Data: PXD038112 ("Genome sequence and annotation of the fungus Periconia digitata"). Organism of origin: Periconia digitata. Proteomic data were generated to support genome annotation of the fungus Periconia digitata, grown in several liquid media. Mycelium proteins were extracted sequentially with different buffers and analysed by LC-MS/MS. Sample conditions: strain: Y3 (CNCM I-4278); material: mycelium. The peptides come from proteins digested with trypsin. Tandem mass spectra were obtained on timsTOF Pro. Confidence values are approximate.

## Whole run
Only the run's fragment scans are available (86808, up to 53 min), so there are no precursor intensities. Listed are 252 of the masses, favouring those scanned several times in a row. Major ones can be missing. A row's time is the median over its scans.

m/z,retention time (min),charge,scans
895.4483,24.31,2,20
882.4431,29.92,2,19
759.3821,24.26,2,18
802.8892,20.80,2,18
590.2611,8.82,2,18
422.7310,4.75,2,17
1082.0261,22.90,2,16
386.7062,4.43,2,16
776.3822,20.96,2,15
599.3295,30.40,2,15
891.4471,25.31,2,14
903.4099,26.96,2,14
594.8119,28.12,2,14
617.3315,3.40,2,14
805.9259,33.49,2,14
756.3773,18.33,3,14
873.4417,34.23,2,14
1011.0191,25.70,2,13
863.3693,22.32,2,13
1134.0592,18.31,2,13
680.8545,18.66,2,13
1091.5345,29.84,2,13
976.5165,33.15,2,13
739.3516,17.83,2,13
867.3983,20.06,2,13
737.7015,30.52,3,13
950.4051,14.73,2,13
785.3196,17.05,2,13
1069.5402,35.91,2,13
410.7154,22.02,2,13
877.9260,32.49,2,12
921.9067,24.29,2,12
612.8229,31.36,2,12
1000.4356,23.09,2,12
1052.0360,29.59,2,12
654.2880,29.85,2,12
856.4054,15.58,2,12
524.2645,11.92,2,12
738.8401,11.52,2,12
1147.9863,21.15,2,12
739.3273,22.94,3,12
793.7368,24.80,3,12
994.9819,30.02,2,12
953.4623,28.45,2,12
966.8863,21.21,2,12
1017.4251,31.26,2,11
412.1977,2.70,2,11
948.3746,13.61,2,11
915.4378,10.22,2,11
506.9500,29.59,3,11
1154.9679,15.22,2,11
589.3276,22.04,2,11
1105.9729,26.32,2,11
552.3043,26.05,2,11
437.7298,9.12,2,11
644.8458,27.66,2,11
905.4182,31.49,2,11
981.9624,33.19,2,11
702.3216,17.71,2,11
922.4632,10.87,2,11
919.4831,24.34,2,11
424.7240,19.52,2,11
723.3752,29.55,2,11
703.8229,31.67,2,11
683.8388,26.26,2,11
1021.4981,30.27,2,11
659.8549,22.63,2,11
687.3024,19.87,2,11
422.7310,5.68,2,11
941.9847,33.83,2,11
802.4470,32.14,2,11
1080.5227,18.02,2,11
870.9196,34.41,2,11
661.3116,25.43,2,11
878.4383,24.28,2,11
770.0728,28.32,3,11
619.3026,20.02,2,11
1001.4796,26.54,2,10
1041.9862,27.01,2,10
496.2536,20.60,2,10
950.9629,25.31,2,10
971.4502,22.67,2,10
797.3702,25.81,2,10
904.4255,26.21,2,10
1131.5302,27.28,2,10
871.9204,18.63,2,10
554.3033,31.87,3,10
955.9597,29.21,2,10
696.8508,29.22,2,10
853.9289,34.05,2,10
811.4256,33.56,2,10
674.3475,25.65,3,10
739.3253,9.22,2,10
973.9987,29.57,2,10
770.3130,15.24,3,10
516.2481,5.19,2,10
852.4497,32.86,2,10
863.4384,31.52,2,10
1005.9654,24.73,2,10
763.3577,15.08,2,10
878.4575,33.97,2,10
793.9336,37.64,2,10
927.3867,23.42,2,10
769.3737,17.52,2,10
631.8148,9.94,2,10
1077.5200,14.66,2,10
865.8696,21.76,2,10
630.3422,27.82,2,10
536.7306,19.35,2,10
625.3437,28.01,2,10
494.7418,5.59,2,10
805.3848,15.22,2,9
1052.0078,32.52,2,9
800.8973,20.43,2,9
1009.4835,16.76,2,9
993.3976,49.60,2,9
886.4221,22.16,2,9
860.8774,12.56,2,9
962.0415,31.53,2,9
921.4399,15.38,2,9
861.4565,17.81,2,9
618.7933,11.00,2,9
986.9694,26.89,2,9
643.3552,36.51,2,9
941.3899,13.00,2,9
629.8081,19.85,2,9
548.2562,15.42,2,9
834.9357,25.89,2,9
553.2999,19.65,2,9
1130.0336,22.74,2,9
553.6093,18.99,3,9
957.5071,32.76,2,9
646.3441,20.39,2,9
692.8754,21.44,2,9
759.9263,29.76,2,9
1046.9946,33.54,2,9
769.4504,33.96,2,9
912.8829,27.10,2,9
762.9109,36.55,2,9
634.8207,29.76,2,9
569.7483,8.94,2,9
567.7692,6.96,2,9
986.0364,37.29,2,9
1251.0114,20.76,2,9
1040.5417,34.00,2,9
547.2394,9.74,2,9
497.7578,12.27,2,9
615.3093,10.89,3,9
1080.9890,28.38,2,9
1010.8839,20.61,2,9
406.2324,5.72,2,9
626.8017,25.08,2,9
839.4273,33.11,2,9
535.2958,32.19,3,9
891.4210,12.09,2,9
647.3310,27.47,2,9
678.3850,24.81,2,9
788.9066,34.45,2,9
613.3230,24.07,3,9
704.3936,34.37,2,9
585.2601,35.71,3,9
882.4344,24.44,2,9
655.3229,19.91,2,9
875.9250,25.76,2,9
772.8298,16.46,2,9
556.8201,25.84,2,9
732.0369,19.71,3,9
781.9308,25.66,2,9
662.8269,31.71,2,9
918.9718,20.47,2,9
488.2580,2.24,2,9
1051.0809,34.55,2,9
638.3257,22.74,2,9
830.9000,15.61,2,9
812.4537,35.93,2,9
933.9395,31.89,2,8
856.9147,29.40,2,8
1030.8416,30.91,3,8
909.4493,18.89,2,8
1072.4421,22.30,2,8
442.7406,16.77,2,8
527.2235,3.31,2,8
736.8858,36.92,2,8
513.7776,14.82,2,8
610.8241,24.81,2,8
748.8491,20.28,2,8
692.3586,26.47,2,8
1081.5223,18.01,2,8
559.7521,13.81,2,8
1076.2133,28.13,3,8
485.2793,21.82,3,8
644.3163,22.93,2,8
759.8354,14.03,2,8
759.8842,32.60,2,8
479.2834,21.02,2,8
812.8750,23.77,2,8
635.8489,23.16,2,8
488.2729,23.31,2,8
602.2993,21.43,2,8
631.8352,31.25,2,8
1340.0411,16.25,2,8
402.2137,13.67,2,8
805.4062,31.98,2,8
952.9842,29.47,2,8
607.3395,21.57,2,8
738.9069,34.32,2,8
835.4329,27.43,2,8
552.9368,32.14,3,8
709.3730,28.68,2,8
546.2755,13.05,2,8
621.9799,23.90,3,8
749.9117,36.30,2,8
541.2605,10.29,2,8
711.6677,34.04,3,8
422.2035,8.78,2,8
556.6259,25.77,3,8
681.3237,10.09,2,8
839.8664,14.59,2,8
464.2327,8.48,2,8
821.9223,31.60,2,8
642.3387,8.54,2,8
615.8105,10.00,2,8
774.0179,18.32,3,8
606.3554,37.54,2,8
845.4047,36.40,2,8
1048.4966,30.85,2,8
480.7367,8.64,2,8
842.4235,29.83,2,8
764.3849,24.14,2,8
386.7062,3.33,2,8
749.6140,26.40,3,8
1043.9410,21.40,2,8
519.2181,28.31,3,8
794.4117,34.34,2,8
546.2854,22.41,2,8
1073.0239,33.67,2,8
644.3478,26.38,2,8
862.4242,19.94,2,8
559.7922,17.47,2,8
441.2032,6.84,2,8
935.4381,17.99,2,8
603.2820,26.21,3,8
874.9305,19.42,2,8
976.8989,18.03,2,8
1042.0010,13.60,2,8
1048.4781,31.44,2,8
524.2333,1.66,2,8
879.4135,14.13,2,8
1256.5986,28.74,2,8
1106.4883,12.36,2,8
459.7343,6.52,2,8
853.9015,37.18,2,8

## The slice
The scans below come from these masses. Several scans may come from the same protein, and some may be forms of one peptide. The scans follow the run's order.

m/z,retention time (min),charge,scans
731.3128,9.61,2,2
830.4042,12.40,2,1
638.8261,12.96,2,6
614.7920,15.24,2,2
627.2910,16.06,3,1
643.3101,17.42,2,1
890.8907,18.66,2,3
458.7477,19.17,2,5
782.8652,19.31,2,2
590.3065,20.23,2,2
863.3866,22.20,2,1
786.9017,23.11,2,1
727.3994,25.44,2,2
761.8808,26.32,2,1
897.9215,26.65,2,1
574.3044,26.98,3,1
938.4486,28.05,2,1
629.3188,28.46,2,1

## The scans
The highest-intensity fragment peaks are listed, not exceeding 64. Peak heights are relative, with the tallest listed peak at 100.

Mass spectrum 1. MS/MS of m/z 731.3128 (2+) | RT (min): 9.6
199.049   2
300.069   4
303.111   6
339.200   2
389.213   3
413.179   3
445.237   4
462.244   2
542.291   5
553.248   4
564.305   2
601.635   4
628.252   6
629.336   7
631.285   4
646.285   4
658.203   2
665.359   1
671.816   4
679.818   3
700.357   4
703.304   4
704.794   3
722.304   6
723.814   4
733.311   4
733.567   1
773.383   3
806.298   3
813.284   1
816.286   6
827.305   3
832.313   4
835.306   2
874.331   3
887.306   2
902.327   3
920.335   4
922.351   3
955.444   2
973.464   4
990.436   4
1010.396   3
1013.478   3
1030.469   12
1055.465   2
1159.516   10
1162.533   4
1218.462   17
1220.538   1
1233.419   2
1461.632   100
Peptide call: GNMEGGTDASPGSPGK, 90%
Source protein: Uncharacterized protein (PDIGIT_LOCUS5295, A0A9W4UAU3)
Annotation: 303.111 (b3); 445.237 (y5); 542.291 (y6); 700.357 (y8); 722.304 (p-18^2+); 816.286 (b9-17); 902.327 (b10-18); 920.335 (b10); 955.444 (y11-18); 973.464 (y11); 1030.469 (y12); 1159.516 (y13)

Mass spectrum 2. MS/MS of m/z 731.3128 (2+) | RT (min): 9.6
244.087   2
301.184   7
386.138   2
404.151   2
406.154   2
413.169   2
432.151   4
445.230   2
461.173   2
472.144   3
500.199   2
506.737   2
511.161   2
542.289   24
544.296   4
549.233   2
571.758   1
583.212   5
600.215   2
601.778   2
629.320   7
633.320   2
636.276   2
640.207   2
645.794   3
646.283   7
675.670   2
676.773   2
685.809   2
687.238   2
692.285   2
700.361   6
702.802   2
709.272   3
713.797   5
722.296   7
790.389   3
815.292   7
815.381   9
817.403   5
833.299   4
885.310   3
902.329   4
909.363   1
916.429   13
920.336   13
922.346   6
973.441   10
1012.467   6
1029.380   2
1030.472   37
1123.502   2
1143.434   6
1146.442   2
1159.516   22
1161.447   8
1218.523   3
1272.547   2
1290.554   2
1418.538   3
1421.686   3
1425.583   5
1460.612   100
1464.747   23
Same precursor as scan 1 and at about the same time. Shared peaks include that scan's b10, y6, y8, y12 and y13.
Peptide call: GNMEGGTDASPGSPGK, 99%
Source protein: Uncharacterized protein (PDIGIT_LOCUS5295, A0A9W4UAU3)
Annotation: 301.184 (y3); 432.151 (b4); 472.144 (b5-17); 506.737 (y12-18^2+); 542.289 (y6); 629.320 (y7); 700.361 (y8); 702.802 (y15^2+); 815.292 (b9-18); 815.381 (y9); 833.299 (b9); 902.329 (b10-18); 916.429 (y10); 920.336 (b10); 973.441 (y11); 1012.467 (y12-18); 1030.472 (y12); 1143.434 (b13-18); 1159.516 (y13); 1161.447 (b13); 1272.547 (y14-18); 1290.554 (y14)

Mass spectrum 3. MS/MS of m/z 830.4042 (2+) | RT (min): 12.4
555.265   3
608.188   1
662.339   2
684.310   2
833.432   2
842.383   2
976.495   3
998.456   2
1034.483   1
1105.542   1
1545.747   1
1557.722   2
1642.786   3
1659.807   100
Peptide call: PLENTEGTGVTGASAQK, 90%
Source protein: Uncharacterized protein (PDIGIT_LOCUS5295, A0A9W4UAU3)
Annotation: 555.265 (b5); 662.339 (y7); 684.310 (b6); 842.383 (b8); 976.495 (y11); 998.456 (b10); 1105.542 (y12); 1545.747 (y16-17); 1659.807 (p)

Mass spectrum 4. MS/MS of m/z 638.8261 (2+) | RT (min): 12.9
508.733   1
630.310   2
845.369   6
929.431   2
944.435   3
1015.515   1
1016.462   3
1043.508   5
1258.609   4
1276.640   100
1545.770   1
Peptide call: RPYSPEDVVSK, 90%
Source protein: methylisocitrate lyase (PDIGIT_LOCUS1360, A0A9W4U4R8)
Annotation: 630.310 (p-17^2+); 845.369 (b7); 944.435 (b8); 1015.515 (a9); 1043.508 (b9)

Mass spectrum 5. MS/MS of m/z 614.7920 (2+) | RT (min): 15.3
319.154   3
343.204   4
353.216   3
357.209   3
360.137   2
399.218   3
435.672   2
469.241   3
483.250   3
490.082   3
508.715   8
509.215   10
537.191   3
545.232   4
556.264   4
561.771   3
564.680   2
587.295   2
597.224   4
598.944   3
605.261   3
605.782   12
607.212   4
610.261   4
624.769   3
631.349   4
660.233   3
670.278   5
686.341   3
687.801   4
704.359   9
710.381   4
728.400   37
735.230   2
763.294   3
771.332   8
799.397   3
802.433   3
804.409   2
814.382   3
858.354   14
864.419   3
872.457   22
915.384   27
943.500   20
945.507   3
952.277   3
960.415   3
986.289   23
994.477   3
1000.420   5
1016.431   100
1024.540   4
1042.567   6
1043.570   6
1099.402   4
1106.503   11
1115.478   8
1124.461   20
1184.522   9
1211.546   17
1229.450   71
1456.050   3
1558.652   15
Peptide call: LVTGSTDC(cam)TFK, 99%
Source protein: WD40 repeat-like protein (PDIGIT_LOCUS6391, A0A9W4UBN2)
Annotation: 353.216 (b4-18); 508.715 (y9^2+); 605.782 (p-18^2+); 670.278 (y5); 771.332 (y6); 858.354 (y7); 915.384 (y8); 1016.431 (y9); 1115.478 (y10)

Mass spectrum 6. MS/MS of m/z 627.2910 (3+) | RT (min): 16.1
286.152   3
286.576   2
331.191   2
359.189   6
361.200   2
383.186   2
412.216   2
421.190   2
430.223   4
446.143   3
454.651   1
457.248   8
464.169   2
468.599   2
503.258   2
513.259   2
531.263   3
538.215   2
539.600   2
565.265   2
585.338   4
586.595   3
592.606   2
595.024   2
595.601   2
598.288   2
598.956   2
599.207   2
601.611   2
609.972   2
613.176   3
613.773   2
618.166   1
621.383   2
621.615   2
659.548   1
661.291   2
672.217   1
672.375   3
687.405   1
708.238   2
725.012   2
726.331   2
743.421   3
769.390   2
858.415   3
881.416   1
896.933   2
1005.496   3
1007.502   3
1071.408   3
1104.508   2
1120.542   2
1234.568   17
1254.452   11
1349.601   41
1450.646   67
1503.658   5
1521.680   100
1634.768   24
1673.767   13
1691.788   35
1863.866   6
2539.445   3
Peptide call: STGLATDGGDFDASKPGAGR, 99%
Source protein: Uncharacterized protein (PDIGIT_LOCUS5295, A0A9W4UAU3)
Annotation: 286.152 (y3-17); 359.189 (b4); 412.216 (b5-18); 430.223 (b5); 457.248 (y5); 503.258 (y10^2+); 513.259 (b6-18); 585.338 (y6); 621.615 (p-17^3+); 672.375 (y7); 743.421 (y8); 896.933 (y19^2+); 1005.496 (y10); 1120.542 (y11); 1234.568 (y13); 1349.601 (y14); 1450.646 (y15); 1503.658 (b16-17); 1521.680 (y16); 1634.768 (y17); 1673.767 (y18-18); 1691.788 (y18)

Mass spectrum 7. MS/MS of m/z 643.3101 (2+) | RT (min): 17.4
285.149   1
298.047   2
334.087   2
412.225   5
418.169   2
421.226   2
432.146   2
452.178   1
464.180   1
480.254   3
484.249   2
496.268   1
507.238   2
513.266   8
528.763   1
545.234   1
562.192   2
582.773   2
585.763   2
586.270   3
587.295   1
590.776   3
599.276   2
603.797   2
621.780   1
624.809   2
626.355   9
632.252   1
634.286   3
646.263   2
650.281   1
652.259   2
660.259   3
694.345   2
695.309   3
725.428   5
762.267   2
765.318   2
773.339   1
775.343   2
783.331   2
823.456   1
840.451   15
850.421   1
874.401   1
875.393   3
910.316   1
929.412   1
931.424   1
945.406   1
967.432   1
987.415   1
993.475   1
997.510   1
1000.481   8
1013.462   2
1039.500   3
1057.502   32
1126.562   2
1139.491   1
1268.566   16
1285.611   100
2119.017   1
Peptide call: DLGC(cam)DVLTHQK, 99%
Source protein: methylisocitrate lyase (PDIGIT_LOCUS1360, A0A9W4U4R8)
Annotation: 412.225 (y3); 480.254 (LTHQ internal); 513.266 (y4); 626.355 (y5); 660.259 (b6); 725.428 (y6); 773.339 (b7); 840.451 (y7); 874.401 (b8); 1000.481 (y8); 1039.500 (y9-18); 1057.502 (y9); 1139.491 (b10); 1285.611 (p)

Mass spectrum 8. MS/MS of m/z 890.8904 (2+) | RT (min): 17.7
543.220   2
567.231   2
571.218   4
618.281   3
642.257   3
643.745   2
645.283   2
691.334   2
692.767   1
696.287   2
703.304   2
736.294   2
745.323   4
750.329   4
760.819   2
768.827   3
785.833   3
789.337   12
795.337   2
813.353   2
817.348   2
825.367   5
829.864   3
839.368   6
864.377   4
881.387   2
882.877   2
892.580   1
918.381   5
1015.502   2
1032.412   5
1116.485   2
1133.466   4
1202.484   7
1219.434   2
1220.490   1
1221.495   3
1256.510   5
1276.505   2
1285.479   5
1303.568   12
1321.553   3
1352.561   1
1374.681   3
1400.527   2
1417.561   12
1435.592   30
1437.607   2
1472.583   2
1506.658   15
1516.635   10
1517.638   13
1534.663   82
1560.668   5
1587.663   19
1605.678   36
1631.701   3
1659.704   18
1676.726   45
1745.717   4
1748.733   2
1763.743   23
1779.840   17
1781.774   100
Peptide call: unassigned

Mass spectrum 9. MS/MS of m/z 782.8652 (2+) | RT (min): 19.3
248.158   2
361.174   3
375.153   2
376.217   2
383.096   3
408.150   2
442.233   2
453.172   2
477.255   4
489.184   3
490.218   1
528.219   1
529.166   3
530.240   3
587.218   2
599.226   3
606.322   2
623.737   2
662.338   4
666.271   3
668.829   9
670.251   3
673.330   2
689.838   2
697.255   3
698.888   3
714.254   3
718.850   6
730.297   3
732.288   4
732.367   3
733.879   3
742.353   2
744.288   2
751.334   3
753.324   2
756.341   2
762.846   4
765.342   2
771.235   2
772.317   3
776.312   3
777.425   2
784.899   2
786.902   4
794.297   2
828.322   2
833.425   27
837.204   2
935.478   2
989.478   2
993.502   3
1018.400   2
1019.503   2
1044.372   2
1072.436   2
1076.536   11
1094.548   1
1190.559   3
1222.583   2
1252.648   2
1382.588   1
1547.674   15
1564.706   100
Peptide call: ETGSNGWGGLETQTK, 90%
Source protein: Uncharacterized protein (PDIGIT_LOCUS6237, A0A9W4XLS1)
Annotation: 248.158 (y2); 375.153 (b4); 376.217 (y3); 477.255 (y4); 489.184 (b5); 732.288 (b7); 828.322 (b9-18); 833.425 (y8); 1019.503 (y9); 1076.536 (y10); 1190.559 (y11); 1564.706 (p)

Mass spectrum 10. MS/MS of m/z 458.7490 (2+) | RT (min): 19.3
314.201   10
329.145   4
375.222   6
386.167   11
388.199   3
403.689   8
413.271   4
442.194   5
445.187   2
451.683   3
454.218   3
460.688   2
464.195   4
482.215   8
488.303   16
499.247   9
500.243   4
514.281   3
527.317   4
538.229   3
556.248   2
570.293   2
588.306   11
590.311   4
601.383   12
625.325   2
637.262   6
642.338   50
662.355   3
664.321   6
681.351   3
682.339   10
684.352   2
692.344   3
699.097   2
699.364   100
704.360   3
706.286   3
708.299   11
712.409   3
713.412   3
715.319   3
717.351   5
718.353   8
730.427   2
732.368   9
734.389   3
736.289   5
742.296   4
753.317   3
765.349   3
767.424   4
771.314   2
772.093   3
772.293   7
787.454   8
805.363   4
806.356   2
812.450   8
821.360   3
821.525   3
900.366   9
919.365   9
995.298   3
Peptide call: EGELIEVK, 90%
Source protein: Uncharacterized protein (PDIGIT_LOCUS6237, A0A9W4XLS1)
Annotation: 375.222 (y3); 488.303 (y4); 601.383 (y5); 712.409 (y6-18); 713.412 (y6-17); 730.427 (y6); 787.454 (y7)

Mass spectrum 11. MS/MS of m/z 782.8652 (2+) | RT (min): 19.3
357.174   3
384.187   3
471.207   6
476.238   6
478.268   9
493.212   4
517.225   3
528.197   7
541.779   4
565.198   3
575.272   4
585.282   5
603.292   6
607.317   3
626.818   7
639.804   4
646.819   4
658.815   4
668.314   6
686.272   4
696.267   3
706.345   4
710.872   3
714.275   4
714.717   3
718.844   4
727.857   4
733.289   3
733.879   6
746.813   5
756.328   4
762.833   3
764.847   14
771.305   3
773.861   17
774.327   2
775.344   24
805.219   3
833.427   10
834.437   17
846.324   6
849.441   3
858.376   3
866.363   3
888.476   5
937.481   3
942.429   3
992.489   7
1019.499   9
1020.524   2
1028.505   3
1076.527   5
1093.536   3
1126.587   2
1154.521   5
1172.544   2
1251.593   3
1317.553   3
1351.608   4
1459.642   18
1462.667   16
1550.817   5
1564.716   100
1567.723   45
Same precursor as scan 9 and at about the same time. The peaks in common include that scan's y8, y9 and y10.
Peptide call: ETGSNGWGGLETQTK, 90%
Source protein: Uncharacterized protein (PDIGIT_LOCUS6237, A0A9W4XLS1)
Annotation: 528.197 (b6-18); 658.815 (y13-18^2+); 714.275 (b7-18); 771.305 (b8-18); 773.861 (p-18^2+); 833.427 (y8); 846.324 (b9); 1019.499 (y9); 1076.527 (y10); 1172.544 (y11-18); 1317.553 (b13)

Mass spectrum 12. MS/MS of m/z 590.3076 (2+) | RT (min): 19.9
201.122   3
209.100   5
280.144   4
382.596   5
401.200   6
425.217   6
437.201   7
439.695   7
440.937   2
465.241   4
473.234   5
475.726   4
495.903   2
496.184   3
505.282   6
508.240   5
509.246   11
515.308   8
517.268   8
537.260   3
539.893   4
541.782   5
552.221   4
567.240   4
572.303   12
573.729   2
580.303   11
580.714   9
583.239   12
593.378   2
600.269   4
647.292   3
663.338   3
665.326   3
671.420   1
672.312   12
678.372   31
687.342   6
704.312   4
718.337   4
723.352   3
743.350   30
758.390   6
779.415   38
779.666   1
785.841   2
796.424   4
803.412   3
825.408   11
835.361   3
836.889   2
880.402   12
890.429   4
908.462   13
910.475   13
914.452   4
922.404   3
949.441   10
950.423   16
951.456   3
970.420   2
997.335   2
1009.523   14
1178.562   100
Peptide call: GLTETYGPITK, 99%
Source protein: Uncharacterized protein (PDIGIT_LOCUS6237, A0A9W4XLS1)
Annotation: 401.200 (b4); 515.308 (y5); 647.292 (b6-18); 665.326 (b6); 678.372 (y6); 704.312 (b7-18); 779.415 (y7); 908.462 (y8); 914.452 (b9-18); 1009.523 (y9)

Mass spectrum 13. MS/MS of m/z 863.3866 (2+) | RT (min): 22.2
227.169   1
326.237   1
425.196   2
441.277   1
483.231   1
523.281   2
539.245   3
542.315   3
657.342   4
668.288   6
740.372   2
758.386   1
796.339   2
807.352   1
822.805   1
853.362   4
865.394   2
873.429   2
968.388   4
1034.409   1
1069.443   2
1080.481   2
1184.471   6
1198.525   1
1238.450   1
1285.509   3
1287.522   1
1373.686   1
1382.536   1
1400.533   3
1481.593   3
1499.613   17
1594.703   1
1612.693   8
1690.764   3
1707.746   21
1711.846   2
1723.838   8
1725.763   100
Peptide call: LLVDTDTDGQEGGYDK, 99%
Source protein: Uncharacterized protein (PDIGIT_LOCUS6237, A0A9W4XLS1)
Annotation: 326.237 (b3); 425.196 (y3); 441.277 (b4); 539.245 (y5); 542.315 (b5); 657.342 (b6); 668.288 (y6); 740.372 (b7-18); 758.386 (b7); 796.339 (y7); 853.362 (y8); 873.429 (b8); 968.388 (y9); 1069.443 (y10); 1184.471 (y11); 1285.509 (y12); 1382.536 (y13-18); 1400.533 (y13); 1481.593 (y14-18); 1499.613 (y14); 1594.703 (y15-18); 1612.693 (y15); 1725.763 (p)

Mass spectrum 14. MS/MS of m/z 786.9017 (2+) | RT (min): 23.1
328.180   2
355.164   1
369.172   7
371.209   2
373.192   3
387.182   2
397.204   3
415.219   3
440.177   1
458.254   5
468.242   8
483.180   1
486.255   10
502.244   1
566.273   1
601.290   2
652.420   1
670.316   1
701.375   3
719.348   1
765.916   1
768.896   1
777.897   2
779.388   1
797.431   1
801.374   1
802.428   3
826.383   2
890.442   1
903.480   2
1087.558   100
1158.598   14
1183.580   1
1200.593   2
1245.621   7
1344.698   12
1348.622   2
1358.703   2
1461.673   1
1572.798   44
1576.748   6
Peptide call: LDVSAPSTTNTIEPK, 99%
Source protein: Uncharacterized protein (PDIGIT_LOCUS5295, A0A9W4UAU3)
Annotation: 397.204 (b4-18); 415.219 (b4); 468.242 (b5-18); 486.255 (b5); 701.375 (y6); 777.897 (p-18^2+); 802.428 (y7); 903.480 (y8); 1087.558 (y10); 1158.598 (y11); 1183.580 (b12-17); 1200.593 (b12); 1245.621 (y12); 1344.698 (y13); 1572.798 (p)

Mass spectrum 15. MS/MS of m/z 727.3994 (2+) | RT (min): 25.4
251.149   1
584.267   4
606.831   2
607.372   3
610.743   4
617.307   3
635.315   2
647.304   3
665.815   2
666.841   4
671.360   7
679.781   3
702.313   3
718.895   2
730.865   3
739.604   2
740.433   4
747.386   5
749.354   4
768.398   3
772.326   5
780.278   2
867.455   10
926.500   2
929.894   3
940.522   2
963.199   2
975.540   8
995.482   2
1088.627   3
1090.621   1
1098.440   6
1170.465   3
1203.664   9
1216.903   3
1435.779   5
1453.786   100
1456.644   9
Peptide call: LHDLSSLTPTTIR, 90%
Source protein: WD40 repeat-like protein (PDIGIT_LOCUS6391, A0A9W4UBN2)
Annotation: 251.149 (b2); 635.315 (b6-18); 718.895 (p-17^2+); 867.455 (b8); 975.540 (y9); 1088.627 (y10); 1203.664 (y11); 1453.786 (p)

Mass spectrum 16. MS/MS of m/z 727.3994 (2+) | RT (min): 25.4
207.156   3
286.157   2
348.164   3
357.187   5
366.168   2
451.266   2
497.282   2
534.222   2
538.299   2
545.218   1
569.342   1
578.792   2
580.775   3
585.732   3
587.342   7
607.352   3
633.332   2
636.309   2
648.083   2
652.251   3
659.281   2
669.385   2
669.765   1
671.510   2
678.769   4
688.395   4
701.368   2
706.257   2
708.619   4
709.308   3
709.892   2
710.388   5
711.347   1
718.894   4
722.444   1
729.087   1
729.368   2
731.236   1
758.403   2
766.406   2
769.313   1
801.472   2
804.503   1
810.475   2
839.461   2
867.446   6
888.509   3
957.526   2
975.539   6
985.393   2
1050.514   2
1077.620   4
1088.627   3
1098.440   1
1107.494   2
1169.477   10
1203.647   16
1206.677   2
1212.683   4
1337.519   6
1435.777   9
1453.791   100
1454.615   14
The same precursor as scan 15 and at about the same time. The peaks in common include that scan's b8, y9, y10 and y11.
Peptide call: LHDLSSLTPTTIR, 99%
Source protein: WD40 repeat-like protein (PDIGIT_LOCUS6391, A0A9W4UBN2)
Annotation: 348.164 (b3-18); 366.168 (b3); 569.342 (y5-18); 587.342 (y5); 688.395 (y6); 718.894 (p-17^2+); 766.406 (b7); 801.472 (y7); 839.461 (a8); 867.446 (b8); 888.509 (y8); 957.526 (y9-18); 975.539 (y9); 1088.627 (y10); 1203.647 (y11); 1453.791 (p)

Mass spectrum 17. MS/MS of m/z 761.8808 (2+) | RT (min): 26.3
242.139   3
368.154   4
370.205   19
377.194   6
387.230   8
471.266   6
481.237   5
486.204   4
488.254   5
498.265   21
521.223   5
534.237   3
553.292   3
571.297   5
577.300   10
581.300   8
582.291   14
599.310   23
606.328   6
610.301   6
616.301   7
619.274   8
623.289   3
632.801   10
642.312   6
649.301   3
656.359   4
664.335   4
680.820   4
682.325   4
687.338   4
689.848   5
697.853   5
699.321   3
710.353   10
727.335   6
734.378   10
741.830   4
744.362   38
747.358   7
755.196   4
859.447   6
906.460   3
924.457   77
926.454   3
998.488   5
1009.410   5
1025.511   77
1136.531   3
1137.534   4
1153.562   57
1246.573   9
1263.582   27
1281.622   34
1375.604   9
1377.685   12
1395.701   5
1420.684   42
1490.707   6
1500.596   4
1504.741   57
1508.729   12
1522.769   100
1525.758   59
Peptide call: GALQQTYPSSLMAR, 99%
Source protein: methylisocitrate lyase (PDIGIT_LOCUS1360, A0A9W4U4R8)
Annotation: 370.205 (b4); 377.194 (y3); 481.237 (b5-17); 498.265 (b5); 581.300 (b6-18); 582.291 (b6-17); 599.310 (b6); 632.801 (y11-17^2+); 664.335 (y6); 697.853 (y12^2+); 744.362 (b7-18); 906.460 (y8-18); 924.457 (y8); 1025.511 (y9); 1136.531 (y10-17); 1137.534 (y10-17 isotope); 1153.562 (y10); 1281.622 (y11); 1377.685 (y12-17); 1522.769 (p)

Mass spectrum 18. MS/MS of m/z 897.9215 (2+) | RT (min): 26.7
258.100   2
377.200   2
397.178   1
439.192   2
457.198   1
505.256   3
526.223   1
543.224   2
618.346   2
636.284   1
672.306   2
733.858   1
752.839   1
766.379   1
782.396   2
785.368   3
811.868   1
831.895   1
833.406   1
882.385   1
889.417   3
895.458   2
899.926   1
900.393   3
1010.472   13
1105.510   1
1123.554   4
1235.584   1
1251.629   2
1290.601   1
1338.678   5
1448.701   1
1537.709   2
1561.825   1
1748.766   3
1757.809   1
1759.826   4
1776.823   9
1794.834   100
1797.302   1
Peptide call: EGAAQSQIDNYLQETK, 99%
Source protein: methylisocitrate lyase (PDIGIT_LOCUS1360, A0A9W4U4R8)
Annotation: 377.200 (y3); 439.192 (b5-18); 457.198 (b5); 505.256 (y4); 526.223 (b6-18); 618.346 (y5); 672.306 (b7); 733.858 (y12^2+); 785.368 (b8); 833.406 (y15^2+); 882.385 (b9-18); 889.417 (p-17^2+); 895.458 (y7); 900.393 (b9); 1010.472 (y8); 1123.554 (y9); 1251.629 (y10); 1290.601 (b12); 1338.678 (y11); 1448.701 (y12-18)

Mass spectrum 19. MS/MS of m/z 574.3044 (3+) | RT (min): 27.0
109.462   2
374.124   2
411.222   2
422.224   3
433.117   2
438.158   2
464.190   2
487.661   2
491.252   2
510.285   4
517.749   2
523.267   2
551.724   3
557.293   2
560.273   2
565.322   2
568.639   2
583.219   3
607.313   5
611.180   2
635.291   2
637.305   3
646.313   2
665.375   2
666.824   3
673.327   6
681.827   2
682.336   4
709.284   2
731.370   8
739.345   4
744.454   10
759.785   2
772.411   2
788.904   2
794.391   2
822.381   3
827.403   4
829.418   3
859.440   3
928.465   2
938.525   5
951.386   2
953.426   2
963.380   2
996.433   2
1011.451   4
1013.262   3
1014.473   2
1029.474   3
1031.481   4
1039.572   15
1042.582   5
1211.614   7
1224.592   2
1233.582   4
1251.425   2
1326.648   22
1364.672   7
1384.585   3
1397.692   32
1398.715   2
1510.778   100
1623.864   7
Peptide call: PIIADGDTGHGGLSAVIK, 99%
Source protein: methylisocitrate lyase (PDIGIT_LOCUS1360, A0A9W4U4R8)
Annotation: 510.285 (b5); 517.749 (b11^2+); 568.639 (p-17^3+); 637.305 (b14-18^2+); 646.313 (b14^2+); 681.827 (b15^2+); 682.336 (b7); 731.370 (b16^2+); 744.454 (y8); 822.381 (b9-18); 938.525 (y10); 1039.572 (y11); 1211.614 (y13); 1326.648 (y14); 1397.692 (y15); 1510.778 (y16); 1623.864 (y17)

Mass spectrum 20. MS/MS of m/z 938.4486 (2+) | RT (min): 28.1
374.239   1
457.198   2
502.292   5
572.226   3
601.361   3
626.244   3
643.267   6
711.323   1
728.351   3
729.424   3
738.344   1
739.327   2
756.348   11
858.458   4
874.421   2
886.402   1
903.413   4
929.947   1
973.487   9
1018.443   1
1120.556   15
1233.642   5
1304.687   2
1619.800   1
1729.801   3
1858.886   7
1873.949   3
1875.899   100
Peptide call: AGQAEDALFDEQVQQVK, 99%
Source protein: methylisocitrate lyase (PDIGIT_LOCUS1360, A0A9W4U4R8)
Annotation: 374.239 (y3); 457.198 (b5); 502.292 (y4); 572.226 (b6); 601.361 (y5); 626.244 (b7-17); 643.267 (b7); 728.351 (a8); 729.424 (y6); 738.344 (b8-18); 739.327 (b8-17); 756.348 (b8); 858.458 (y7); 874.421 (y15^2+); 886.402 (b9-17); 903.413 (b9); 929.947 (p-17^2+); 973.487 (y8); 1018.443 (b10); 1120.556 (y9); 1233.642 (y10); 1304.687 (y11); 1619.800 (y14); 1729.801 (b16); 1875.899 (p)

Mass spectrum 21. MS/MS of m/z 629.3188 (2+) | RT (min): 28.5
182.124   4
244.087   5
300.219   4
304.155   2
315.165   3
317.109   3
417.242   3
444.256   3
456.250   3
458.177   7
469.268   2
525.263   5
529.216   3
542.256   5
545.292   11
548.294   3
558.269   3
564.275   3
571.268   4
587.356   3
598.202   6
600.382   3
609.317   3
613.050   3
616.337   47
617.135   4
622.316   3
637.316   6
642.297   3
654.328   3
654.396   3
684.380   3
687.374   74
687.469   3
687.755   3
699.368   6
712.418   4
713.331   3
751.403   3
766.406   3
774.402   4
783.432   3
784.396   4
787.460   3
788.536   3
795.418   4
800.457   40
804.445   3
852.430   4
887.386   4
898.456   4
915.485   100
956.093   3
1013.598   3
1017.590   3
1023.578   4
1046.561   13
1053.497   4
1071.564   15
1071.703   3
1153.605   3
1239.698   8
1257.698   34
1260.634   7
Peptide call: DAGVDIAAQIER, 99%
Source protein: WD40 repeat-like protein (PDIGIT_LOCUS6391, A0A9W4UBN2)
Annotation: 417.242 (y3); 571.268 (b6); 616.337 (y5); 687.374 (y6); 783.432 (y7-17); 800.457 (y7); 898.456 (y8-17); 915.485 (y8); 1071.564 (y10)

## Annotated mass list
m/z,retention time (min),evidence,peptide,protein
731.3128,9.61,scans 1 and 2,GNMEGGTDASPGSPGK,Uncharacterized protein (A0A9W4UAU3)
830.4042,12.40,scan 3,PLENTEGTGVTGASAQK,Uncharacterized protein (A0A9W4UAU3)
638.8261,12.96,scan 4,RPYSPEDVVSK,methylisocitrate lyase (A0A9W4U4R8)
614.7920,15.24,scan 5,LVTGSTDC(cam)TFK,WD40 repeat-like protein (A0A9W4UBN2)
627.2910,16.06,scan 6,STGLATDGGDFDASKPGAGR,Uncharacterized protein (A0A9W4UAU3)
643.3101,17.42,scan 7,DLGC(cam)DVLTHQK,methylisocitrate lyase (A0A9W4U4R8)
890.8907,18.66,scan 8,unknown,-
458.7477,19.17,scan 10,EGELIEVK,Uncharacterized protein (A0A9W4XLS1)
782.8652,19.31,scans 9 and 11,ETGSNGWGGLETQTK,Uncharacterized protein (A0A9W4XLS1)
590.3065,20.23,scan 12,GLTETYGPITK,Uncharacterized protein (A0A9W4XLS1)
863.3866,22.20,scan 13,LLVDTDTDGQEGGYDK,Uncharacterized protein (A0A9W4XLS1)
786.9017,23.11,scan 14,LDVSAPSTTNTIEPK,Uncharacterized protein (A0A9W4UAU3)
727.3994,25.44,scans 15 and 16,LHDLSSLTPTTIR,WD40 repeat-like protein (A0A9W4UBN2)
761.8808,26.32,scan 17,GALQQTYPSSLMAR,methylisocitrate lyase (A0A9W4U4R8)
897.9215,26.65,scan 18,EGAAQSQIDNYLQETK,methylisocitrate lyase (A0A9W4U4R8)
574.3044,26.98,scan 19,PIIADGDTGHGGLSAVIK,methylisocitrate lyase (A0A9W4U4R8)
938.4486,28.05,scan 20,AGQAEDALFDEQVQQVK,methylisocitrate lyase (A0A9W4U4R8)
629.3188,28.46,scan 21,DAGVDIAAQIER,WD40 repeat-like protein (A0A9W4UBN2)

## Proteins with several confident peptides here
- Scans 1, 2, 3, 6 and 14: 4 peptides of Uncharacterized protein (PDIGIT_LOCUS5295, A0A9W4UAU3). These scans cover residues 75-89, 143-159, 275-294 and 311-326 of its 346 residues.
- Scans 4, 7, 17, 18, 19 and 20: 6 peptides of methylisocitrate lyase (PDIGIT_LOCUS1360, A0A9W4U4R8). These scans cover residues 66-82, 95-105, 107-120, 227-244, 381-396 and 557-567 of its 617 residues.
- Scans 5, 15, 16 and 21: 3 peptides of WD40 repeat-like protein (PDIGIT_LOCUS6391, A0A9W4UBN2). These scans cover residues 23-34 and 98-121 of its 568 residues.
- Scans 9, 10, 11, 12 and 13: 4 peptides of Uncharacterized protein (PDIGIT_LOCUS6237, A0A9W4XLS1). These scans cover residues 171-186, 197-211, 361-371 and 414-421 of its 586 residues.